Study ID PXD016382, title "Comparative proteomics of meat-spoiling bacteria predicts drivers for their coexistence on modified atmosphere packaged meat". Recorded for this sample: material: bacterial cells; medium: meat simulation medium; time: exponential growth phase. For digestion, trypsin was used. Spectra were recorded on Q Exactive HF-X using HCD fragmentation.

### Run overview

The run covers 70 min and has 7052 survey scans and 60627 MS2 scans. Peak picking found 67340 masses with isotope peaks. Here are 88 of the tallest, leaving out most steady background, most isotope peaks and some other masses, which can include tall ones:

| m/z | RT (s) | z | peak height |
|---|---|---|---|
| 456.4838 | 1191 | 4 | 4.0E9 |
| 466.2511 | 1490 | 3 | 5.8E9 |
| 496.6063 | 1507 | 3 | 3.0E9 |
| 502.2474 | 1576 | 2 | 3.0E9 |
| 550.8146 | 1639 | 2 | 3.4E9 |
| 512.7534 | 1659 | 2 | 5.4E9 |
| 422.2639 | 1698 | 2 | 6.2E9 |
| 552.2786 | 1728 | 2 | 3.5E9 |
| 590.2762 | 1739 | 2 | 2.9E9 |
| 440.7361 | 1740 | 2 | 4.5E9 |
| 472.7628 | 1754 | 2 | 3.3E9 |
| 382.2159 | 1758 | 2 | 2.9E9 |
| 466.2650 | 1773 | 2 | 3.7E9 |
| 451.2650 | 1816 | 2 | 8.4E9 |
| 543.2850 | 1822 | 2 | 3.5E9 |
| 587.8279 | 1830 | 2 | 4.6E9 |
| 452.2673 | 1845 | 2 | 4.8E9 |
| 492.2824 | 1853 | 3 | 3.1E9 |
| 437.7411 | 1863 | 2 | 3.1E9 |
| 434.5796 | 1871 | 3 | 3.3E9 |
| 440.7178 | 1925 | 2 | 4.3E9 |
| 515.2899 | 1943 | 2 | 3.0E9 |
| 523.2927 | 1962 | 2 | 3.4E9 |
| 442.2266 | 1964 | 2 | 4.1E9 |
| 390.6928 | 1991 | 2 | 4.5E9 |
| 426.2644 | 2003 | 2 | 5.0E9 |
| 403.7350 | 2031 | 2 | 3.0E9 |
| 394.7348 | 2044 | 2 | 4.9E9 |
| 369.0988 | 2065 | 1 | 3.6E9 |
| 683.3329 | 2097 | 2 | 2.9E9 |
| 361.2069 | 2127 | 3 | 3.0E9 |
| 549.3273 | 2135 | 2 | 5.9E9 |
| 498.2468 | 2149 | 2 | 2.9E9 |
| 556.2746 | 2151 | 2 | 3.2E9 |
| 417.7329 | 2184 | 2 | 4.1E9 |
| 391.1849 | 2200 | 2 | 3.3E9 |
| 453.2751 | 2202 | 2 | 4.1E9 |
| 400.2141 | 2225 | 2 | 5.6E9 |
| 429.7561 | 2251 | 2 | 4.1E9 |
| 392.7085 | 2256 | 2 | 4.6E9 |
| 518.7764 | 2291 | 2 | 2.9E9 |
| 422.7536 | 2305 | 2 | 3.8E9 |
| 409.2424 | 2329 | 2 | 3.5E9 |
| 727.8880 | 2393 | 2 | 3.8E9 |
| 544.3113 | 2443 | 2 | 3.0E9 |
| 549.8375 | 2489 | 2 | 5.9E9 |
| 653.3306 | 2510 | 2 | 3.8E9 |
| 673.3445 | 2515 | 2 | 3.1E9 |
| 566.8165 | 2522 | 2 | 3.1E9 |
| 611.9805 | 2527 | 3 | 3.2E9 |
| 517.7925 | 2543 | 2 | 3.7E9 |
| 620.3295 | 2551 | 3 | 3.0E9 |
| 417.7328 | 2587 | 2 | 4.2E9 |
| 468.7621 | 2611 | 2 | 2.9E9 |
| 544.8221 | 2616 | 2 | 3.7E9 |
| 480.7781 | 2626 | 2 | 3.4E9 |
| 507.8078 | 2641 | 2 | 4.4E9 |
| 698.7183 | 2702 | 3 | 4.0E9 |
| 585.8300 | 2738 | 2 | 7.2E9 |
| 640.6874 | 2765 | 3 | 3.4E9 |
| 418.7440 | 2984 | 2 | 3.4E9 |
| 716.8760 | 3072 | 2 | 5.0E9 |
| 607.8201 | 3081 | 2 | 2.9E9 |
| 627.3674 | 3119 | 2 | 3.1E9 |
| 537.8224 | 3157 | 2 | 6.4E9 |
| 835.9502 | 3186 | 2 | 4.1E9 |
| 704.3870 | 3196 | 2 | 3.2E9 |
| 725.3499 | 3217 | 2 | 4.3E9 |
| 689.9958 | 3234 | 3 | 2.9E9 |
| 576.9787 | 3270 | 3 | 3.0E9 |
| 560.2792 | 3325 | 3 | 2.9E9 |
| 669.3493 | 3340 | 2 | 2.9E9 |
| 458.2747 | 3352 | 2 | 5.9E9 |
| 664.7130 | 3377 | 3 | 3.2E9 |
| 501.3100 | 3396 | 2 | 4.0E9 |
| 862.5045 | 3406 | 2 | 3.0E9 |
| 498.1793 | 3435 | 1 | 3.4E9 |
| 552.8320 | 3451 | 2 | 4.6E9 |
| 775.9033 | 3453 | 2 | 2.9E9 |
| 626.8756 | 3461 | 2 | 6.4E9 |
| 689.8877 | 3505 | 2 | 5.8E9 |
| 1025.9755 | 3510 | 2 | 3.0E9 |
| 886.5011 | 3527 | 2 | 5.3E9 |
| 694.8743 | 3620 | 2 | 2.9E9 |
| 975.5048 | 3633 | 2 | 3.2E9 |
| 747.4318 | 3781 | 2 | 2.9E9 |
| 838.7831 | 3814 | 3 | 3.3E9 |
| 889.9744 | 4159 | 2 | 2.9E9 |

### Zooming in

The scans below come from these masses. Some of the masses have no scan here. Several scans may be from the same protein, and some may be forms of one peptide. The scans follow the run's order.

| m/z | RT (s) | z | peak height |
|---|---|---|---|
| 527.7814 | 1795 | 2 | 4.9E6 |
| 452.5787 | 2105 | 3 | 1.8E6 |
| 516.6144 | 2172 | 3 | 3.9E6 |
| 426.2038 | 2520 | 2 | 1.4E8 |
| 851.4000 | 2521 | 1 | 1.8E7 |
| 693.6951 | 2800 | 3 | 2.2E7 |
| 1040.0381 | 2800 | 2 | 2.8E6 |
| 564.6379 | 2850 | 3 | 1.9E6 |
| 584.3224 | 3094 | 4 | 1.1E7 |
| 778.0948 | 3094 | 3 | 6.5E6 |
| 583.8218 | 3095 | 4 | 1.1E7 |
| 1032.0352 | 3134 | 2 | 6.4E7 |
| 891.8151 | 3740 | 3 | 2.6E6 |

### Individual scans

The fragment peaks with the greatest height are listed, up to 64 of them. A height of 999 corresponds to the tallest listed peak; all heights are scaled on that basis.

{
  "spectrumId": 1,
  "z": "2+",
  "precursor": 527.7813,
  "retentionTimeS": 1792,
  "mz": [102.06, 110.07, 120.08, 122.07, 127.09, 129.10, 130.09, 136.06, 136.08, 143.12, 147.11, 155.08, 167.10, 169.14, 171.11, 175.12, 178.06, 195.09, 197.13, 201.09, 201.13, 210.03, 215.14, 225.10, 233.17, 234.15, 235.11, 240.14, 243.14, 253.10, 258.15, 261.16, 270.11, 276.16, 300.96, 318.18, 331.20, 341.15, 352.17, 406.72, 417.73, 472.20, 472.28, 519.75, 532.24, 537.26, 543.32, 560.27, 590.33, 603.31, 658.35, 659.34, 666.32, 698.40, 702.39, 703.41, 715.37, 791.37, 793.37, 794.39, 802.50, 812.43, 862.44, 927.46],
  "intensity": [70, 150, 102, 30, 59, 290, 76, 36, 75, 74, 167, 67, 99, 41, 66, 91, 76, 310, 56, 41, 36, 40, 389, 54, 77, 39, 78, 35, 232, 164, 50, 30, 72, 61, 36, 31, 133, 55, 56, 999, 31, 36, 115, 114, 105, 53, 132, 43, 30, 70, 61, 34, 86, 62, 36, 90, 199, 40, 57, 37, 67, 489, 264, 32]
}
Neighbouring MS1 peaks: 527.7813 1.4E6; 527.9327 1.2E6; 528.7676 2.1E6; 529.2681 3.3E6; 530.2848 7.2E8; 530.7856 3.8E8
Best hit: IEPGDAPVEK
Assignment confidence: very high
Fragment ions: {"imm E": 102.06, "int. PG-CO": 127.09, "y1-H2O": 129.10, "y1-NH3": 130.09, "y1": 147.11, "int. PG": 155.08, "int. PV-CO": 169.14, "int. PV": 197.13, "a2": 215.14, "b2": 243.14, "y2-H2O": 258.15, "int. PGD": 270.11, "y2": 276.16, "int. PGDA": 341.15, "y8 2+": 406.72, "y4": 472.28, "y5": 543.32, "y6": 658.35, "y7": 715.37, "y8": 812.43}

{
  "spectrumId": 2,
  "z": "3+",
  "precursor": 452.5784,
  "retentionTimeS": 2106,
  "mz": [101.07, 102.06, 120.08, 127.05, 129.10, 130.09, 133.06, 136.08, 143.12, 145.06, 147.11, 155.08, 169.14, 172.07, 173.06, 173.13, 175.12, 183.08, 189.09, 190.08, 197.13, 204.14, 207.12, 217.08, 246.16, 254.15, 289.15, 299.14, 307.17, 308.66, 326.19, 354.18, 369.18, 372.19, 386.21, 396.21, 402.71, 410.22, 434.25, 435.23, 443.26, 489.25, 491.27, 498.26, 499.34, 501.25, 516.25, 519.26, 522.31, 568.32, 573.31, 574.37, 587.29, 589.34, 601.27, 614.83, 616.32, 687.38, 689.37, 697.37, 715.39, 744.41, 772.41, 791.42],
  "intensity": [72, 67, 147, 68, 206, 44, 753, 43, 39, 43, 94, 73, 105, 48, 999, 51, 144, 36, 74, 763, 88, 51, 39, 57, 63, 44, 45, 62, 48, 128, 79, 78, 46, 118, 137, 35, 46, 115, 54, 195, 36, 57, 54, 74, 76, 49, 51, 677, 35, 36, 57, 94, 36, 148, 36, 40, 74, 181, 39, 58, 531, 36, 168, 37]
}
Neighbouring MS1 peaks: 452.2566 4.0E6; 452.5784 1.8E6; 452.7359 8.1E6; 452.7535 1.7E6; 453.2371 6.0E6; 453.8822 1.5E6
Best hit: not identified

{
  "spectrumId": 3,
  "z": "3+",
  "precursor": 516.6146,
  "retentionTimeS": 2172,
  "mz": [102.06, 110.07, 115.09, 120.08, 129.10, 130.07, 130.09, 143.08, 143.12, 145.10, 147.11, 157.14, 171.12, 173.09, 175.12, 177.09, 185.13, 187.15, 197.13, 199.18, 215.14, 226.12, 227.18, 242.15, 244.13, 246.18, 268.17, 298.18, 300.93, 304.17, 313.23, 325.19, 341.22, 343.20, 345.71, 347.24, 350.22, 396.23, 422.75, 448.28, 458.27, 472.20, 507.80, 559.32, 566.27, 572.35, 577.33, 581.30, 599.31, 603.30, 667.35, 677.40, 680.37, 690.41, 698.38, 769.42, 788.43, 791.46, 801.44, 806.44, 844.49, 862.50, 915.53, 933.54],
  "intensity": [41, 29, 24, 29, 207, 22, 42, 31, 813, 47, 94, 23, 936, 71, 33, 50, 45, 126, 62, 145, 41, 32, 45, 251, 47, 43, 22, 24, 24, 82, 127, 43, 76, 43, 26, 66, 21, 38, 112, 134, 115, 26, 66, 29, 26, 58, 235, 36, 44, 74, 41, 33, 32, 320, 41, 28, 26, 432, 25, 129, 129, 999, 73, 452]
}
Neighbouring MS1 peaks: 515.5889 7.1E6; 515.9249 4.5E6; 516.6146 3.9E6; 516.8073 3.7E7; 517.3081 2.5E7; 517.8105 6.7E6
Best hit: TLKPEKDGLFDER
Assignment confidence: high
Fragment ions: {"imm E": 102.06, "imm F": 120.08, "y1": 175.12, "a2": 187.15, "b2-H2O": 197.13, "b2": 215.14, "y2": 304.17, "y4": 566.27, "y10 2+": 603.30, "y11 2+": 667.35}
Probable second peptide in the scan: VAATLETTVK (2+), giving y1 147.11, b2 171.12, b3 242.15, y2 246.18, b4 343.20, y3 347.24, y4 448.28, y5 577.33, y6 690.41, y7 791.46, y8 862.50, y9 933.54

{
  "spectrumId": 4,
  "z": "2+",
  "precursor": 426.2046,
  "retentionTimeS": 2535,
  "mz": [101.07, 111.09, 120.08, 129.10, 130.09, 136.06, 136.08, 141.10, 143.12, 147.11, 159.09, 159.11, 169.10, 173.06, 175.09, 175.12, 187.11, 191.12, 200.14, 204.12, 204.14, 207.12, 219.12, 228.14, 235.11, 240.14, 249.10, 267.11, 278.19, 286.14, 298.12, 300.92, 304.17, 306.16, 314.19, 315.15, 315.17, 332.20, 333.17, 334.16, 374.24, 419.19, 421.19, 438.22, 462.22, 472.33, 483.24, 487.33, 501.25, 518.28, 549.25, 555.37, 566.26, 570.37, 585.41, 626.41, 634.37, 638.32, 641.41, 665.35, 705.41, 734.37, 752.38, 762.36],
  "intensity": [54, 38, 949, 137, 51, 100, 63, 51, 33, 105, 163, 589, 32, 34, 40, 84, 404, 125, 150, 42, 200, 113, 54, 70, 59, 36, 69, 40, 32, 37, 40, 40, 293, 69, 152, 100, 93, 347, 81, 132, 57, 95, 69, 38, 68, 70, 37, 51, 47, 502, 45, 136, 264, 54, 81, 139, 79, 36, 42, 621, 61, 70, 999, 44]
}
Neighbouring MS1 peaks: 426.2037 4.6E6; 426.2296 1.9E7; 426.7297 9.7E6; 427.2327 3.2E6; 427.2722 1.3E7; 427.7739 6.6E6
Against scan 3, the neutral mass is about 696.43 Da lighter. Recurring here: scan 3's y1, y2 and y4.
Best hit: DGLFDER
Assignment confidence: very high
Fragment ions: {"imm F": 120.08, "b2": 173.06, "y1": 175.12, "b3": 286.14, "y2": 304.17, "y3": 419.19, "y4": 566.26}
Probable second peptide in the scan: VSFWQGK (2+), giving y1 147.11, b2 187.11, y2 204.14, y3 332.20, y4 518.28, y5 665.35, y6 752.38

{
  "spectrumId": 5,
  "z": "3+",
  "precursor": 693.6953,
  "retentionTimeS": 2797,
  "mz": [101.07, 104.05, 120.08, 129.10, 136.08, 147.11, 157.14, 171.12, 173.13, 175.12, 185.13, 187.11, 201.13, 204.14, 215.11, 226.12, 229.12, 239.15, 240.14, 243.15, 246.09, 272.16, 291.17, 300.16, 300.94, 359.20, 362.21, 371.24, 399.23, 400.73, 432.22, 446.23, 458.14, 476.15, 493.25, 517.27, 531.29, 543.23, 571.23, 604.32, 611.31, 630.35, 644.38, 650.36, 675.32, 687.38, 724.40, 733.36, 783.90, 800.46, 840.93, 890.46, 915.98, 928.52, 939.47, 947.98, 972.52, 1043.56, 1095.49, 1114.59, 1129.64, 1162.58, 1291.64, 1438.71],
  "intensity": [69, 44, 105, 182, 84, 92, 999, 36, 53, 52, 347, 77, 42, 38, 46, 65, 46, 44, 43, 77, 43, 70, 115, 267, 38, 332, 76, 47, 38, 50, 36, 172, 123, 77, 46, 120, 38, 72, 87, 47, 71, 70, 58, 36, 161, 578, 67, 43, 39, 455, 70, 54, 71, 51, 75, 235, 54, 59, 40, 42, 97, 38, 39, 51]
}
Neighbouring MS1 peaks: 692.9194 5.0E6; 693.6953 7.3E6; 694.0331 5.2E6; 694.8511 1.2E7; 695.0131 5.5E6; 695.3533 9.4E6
Best hit: AIDVNKFESM[+15.9949]QIGLASPDK
Assignment confidence: very high
Fragment ions: {"imm Q": 101.07, "imm M": 104.05, "imm F": 120.08, "y1-H2O": 129.10, "y1": 147.11, "a2": 157.14, "int. IG": 171.12, "b2": 185.13, "int. ID-CO": 201.13, "y4-NH3 2+": 215.11, "int. ID": 229.12, "int. NK": 243.15, "a3": 272.16, "b3": 300.16, "y3": 359.20, "a4": 371.24, "b4": 399.23, "y8 2+": 400.73, "y4": 446.23, "y5": 517.27, "y6": 630.35, "y7": 687.38, "y14 2+": 783.90, "y8": 800.46, "y15 2+": 840.93, "y16 2+": 890.46, "y17-CH4SO 2+": 915.98, "y9": 928.52, "y17-NH3 2+": 939.47, "y17 2+": 947.98, "y11": 1162.58, "y12": 1291.64, "y13": 1438.71}

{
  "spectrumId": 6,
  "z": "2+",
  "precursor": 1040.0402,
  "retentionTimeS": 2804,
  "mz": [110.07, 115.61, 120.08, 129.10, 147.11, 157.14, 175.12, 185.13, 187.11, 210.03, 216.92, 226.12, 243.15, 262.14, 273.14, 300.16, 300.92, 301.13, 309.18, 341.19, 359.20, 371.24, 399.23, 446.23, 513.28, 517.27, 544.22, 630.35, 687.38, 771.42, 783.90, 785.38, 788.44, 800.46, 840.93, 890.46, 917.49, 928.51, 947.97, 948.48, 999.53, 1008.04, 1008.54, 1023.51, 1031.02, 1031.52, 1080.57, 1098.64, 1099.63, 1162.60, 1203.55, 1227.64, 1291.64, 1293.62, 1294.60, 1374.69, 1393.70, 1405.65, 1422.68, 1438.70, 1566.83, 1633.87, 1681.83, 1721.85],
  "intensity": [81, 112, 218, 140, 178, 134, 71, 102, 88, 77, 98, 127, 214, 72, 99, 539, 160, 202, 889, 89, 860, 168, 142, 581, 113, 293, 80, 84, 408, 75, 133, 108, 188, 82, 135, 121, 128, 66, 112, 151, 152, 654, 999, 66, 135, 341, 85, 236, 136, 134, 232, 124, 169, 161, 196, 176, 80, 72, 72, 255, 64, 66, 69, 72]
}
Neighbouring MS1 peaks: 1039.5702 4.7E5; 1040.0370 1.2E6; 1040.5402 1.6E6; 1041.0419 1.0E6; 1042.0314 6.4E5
The same neutral mass as scan 5, at another charge and at about the same time. Shared peaks include that scan's y9, y11, y12, y13, y14 2+, y15 2+, y16 2+ and y17 2+.
Best hit: AIDVNKFESM[+15.9949]QIGLASPDK
Assignment confidence: very high
Fragment ions: {"imm F": 120.08, "y1-H2O": 129.10, "y1": 147.11, "a2": 157.14, "b2": 185.13, "int. NK": 243.15, "y2": 262.14, "b3": 300.16, "y3-H2O": 341.19, "y3": 359.20, "a4": 371.24, "b4": 399.23, "y4": 446.23, "b5": 513.28, "y5": 517.27, "y6": 630.35, "y7": 687.38, "b7-NH3": 771.42, "y14 2+": 783.90, "b7": 788.44, "y8": 800.46, "y15 2+": 840.93, "y16 2+": 890.46, "b8": 917.49, "y9": 928.51, "y17 2+": 947.97, "precursor-CH4SO 2+": 1008.04, "precursor-CH4SO 2+ 13C": 1008.54, "precursor-H2O 2+": 1031.02, "precursor-NH3 2+": 1031.52, "y11": 1162.60, "y12-CH4SO": 1227.64, "y12": 1291.64, "b12-H2O": 1374.69, "y13": 1438.70, "y14": 1566.83, "b15": 1633.87}

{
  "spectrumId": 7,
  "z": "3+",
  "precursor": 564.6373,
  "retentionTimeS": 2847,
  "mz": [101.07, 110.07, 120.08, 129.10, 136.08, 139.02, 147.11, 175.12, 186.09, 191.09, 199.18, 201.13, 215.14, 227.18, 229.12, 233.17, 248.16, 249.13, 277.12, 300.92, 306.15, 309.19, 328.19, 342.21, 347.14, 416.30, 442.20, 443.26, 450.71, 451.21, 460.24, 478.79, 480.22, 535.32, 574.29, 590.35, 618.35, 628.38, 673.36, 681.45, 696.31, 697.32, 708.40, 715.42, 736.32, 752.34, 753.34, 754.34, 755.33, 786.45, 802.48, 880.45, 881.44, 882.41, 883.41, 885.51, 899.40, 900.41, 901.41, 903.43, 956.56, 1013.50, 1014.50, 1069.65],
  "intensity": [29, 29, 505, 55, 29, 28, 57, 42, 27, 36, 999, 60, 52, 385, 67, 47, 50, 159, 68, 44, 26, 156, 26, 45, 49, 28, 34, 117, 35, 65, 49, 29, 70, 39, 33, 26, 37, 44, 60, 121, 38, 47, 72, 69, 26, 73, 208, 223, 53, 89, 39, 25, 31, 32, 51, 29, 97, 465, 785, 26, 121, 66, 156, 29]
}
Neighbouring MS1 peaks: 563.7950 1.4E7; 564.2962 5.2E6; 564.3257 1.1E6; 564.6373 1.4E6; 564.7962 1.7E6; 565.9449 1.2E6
Best hit: FESMQIGLASPDKIR
Assignment confidence: very high
Fragment ions: {"imm Q": 101.07, "imm F": 120.08, "y1": 175.12, "a2": 249.13, "b2": 277.12, "y3": 416.30, "y9 2+": 478.79, "y10 2+": 535.32, "y11-H2O 2+": 590.35, "y5": 628.38, "y13 2+": 708.40, "y6": 715.42, "y7": 786.45, "y9": 956.56, "y10": 1069.65}

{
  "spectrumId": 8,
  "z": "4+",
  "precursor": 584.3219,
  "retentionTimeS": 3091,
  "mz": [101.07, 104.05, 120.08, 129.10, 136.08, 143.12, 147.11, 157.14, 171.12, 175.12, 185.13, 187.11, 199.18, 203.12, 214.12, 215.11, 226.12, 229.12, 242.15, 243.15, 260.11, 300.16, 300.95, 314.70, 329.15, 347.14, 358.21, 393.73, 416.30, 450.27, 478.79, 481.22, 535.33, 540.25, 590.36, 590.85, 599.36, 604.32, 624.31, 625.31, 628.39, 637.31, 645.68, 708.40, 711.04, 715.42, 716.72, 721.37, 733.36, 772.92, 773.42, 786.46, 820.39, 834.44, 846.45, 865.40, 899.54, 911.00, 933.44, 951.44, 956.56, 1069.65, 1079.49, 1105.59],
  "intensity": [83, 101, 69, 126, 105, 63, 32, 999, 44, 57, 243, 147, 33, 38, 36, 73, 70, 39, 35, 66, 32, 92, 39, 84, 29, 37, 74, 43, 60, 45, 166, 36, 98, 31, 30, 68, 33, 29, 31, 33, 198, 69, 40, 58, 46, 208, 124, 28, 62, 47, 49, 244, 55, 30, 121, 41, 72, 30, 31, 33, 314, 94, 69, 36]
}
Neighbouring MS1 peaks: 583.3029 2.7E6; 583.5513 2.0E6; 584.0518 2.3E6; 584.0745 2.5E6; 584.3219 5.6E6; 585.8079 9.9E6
Best hit: AIDVNKFESMQIGLASPDKIR selected as M+2
Assignment confidence: high
Fragment ions: {"imm Q": 101.07, "imm M": 104.05, "imm F": 120.08, "int. IG-CO": 143.12, "a2": 157.14, "int. IG": 171.12, "y1": 175.12, "b2": 185.13, "int. DV-CO": 187.11, "int. VN": 214.12, "int. DV": 215.11, "int. ID": 229.12, "int. QI": 242.15, "int. NK": 243.15, "int. MQ": 260.11, "b3": 300.16, "y5 2+": 314.70, "int. DVN": 329.15, "int. SMQ": 347.14, "y6 2+": 358.21, "y7 2+": 393.73, "y3": 416.30, "y8 2+": 450.27, "y9 2+": 478.79, "y10 2+": 535.33, "y11-H2O 2+": 590.36, "y11-NH3 2+": 590.85, "y11 2+": 599.36, "y5": 628.39, "y13 2+": 708.40, "y6": 715.42, "y19 3+": 716.72, "y14 2+": 772.92, "y14 2+ 13C": 773.42, "y7": 786.46, "y15 2+": 846.45, "y8": 899.54, "y9": 956.56, "y10": 1069.65}

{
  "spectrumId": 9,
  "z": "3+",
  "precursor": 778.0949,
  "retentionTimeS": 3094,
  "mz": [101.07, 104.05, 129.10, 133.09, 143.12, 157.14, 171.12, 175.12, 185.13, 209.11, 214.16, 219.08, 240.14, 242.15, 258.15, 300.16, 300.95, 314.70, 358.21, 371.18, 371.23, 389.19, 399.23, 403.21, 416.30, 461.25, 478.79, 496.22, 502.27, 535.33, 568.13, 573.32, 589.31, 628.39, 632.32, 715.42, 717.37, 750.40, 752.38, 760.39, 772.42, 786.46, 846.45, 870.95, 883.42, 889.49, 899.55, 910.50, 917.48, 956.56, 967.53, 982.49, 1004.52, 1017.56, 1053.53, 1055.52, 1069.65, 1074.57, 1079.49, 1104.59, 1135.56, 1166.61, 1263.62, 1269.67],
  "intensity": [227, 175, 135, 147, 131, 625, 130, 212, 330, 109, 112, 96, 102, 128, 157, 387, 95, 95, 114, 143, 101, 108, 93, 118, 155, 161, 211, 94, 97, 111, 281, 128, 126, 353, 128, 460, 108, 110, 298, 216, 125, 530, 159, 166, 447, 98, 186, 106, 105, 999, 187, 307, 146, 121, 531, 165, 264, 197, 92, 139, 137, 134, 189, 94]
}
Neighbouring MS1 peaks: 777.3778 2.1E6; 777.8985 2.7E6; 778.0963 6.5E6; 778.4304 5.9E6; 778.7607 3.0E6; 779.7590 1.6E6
Against scan 7, the neutral mass is about 640.37 Da heavier. The peaks in common include scan 7's y3, y5, y6, y7, y9, y9 2+, y10 and y10 2+. Shifted by that mass: scan 7's b2 to 917.48 (b8 here).
Best hit: AIDVNKFESMQIGLASPDKIR
Assignment confidence: very high
Fragment ions: {"imm Q": 101.07, "imm M": 104.05, "int. IG-CO": 143.12, "a2": 157.14, "int. IG": 171.12, "y1": 175.12, "b2": 185.13, "int. QI-CO": 214.16, "int. SM": 219.08, "int. QI": 242.15, "b3": 300.16, "y5 2+": 314.70, "y6 2+": 358.21, "a4": 371.23, "b4": 399.23, "y3": 416.30, "y9 2+": 478.79, "y10 2+": 535.33, "y5": 628.39, "b11 2+": 632.32, "y6": 715.42, "b13 2+": 717.37, "precursor-NH3 3+": 772.42, "y7": 786.46, "y15 2+": 846.45, "a8": 889.49, "y8": 899.55, "y16 2+": 910.50, "b8": 917.48, "y9": 956.56, "y17 2+": 967.53, "b9": 1004.52, "y10": 1069.65, "y19 2+": 1074.57, "b10": 1135.56, "b11": 1263.62}

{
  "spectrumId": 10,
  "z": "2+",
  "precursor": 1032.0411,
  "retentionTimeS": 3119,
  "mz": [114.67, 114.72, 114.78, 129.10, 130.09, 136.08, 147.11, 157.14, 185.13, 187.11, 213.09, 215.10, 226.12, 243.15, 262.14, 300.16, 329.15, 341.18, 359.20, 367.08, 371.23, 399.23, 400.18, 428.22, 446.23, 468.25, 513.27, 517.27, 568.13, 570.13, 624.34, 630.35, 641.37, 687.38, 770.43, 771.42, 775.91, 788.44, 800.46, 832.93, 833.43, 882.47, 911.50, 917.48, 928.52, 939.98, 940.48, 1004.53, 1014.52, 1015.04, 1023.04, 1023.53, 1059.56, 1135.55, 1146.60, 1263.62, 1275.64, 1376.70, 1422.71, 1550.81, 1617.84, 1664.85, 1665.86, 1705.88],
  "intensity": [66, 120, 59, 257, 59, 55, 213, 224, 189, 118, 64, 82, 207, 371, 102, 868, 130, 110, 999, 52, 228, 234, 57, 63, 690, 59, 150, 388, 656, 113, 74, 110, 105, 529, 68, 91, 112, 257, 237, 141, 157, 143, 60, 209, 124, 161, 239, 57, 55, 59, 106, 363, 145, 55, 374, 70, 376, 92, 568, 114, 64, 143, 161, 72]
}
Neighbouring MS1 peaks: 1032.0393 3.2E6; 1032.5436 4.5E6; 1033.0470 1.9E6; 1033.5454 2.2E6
Compared with scan 5, this peptide measures about 16.00 Da lighter. Shared peaks include that scan's y1, y3, y4, y5, y6, y7, y8 and y9. Shifted by that mass, divided by the ion's charge: that scan's y11 to 1146.60, y12 to 1275.64, y13 to 1422.71, y14 2+ to 775.91, y15 2+ to 832.93.
Best hit: AIDVNKFESMQIGLASPDK
Assignment confidence: very high
Fragment ions: {"y1-H2O": 129.10, "y1-NH3": 130.09, "y1": 147.11, "a2": 157.14, "b2": 185.13, "int. DV-CO": 187.11, "int. PD": 213.09, "int. DV": 215.10, "int. NK": 243.15, "y2": 262.14, "b3": 300.16, "int. DVN": 329.15, "y3-H2O": 341.18, "y3": 359.20, "a4": 371.23, "b4": 399.23, "y4-H2O": 428.22, "y4": 446.23, "b5": 513.27, "y5": 517.27, "b6-NH3": 624.34, "y6": 630.35, "b6": 641.37, "y7": 687.38, "b7-H2O": 770.43, "b7-NH3": 771.42, "y14 2+": 775.91, "b7": 788.44, "y8": 800.46, "y15 2+": 832.93, "y15 2+ 13C": 833.43, "y16 2+": 882.47, "y9-NH3": 911.50, "b8": 917.48, "y9": 928.52, "y17 2+": 939.98, "y17 2+ 13C": 940.48, "precursor-H2O 2+": 1023.04, "precursor-NH3 2+": 1023.53, "y10": 1059.56, "b10": 1135.55, "y11": 1146.60, "b11": 1263.62, "y12": 1275.64, "b12": 1376.70, "y13": 1422.71, "y14": 1550.81, "b15": 1617.84, "y15": 1664.85, "y15 13C": 1665.86}

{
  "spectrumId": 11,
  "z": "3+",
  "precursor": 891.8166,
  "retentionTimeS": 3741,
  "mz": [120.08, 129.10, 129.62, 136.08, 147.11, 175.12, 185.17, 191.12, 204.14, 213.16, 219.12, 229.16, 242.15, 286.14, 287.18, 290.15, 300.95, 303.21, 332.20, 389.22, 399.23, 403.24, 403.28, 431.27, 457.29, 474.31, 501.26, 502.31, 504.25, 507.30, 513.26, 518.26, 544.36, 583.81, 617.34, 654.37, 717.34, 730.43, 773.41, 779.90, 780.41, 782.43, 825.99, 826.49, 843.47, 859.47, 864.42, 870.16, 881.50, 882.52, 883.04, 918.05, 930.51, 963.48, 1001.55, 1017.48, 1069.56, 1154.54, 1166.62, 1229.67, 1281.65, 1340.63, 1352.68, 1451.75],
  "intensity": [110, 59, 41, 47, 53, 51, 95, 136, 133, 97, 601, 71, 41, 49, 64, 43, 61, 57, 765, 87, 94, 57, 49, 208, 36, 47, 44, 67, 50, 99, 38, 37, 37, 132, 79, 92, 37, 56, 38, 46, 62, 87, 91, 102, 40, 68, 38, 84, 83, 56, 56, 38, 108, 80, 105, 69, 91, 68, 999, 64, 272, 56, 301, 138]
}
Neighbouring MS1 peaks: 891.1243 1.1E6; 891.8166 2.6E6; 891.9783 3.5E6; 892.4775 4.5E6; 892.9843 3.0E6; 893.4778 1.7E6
Best hit: AGM[+15.9949]GAEAIKDLLASVDLAAEADQLKR selected as M+1
Assignment confidence: high
Fragment ions: {"y1": 175.12, "y4": 544.36, "b8": 717.34, "y6": 730.43, "b16 2+": 779.90, "y7": 859.47, "y8": 930.51, "b20-NH3 2+": 963.48, "y9": 1001.55, "y11": 1229.67}

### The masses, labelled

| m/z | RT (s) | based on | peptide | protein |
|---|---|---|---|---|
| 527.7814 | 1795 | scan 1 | IEPGDAPVEK | rpoC |
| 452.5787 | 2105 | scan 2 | unknown | - |
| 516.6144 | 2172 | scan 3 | TLKPEKDGLFDER | rpoC |
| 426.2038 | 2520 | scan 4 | DGLFDER | rpoC |
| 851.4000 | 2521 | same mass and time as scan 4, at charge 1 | DGLFDER | rpoC |
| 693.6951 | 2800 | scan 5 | AIDVNKFESM[+15.9949]QIGLASPDK | rpoC |
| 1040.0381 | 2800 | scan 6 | AIDVNKFESM[+15.9949]QIGLASPDK | rpoC |
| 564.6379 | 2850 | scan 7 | FESMQIGLASPDKIR | rpoC |
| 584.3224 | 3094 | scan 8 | AIDVNKFESMQIGLASPDKIR selected as M+2 | rpoC |
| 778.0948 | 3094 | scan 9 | AIDVNKFESMQIGLASPDKIR | rpoC |
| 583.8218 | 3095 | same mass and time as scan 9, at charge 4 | AIDVNKFESMQIGLASPDKIR | rpoC |
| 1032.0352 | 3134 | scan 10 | AIDVNKFESMQIGLASPDK | rpoC |
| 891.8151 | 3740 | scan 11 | AGM[+15.9949]GAEAIKDLLASVDLAAEADQLKR selected as M+1 | rpoC |

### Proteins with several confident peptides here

- Scans 1, 3, 4, 5, 6, 7, 8, 9, 10 and 11: 7 peptides of DNA-directed RNA polymerase subunit beta' (rpoC, A0AB35G0Q7). These scans cover residues 2-22, 39-51, 138-147 and 169-194 of its 1220 residues.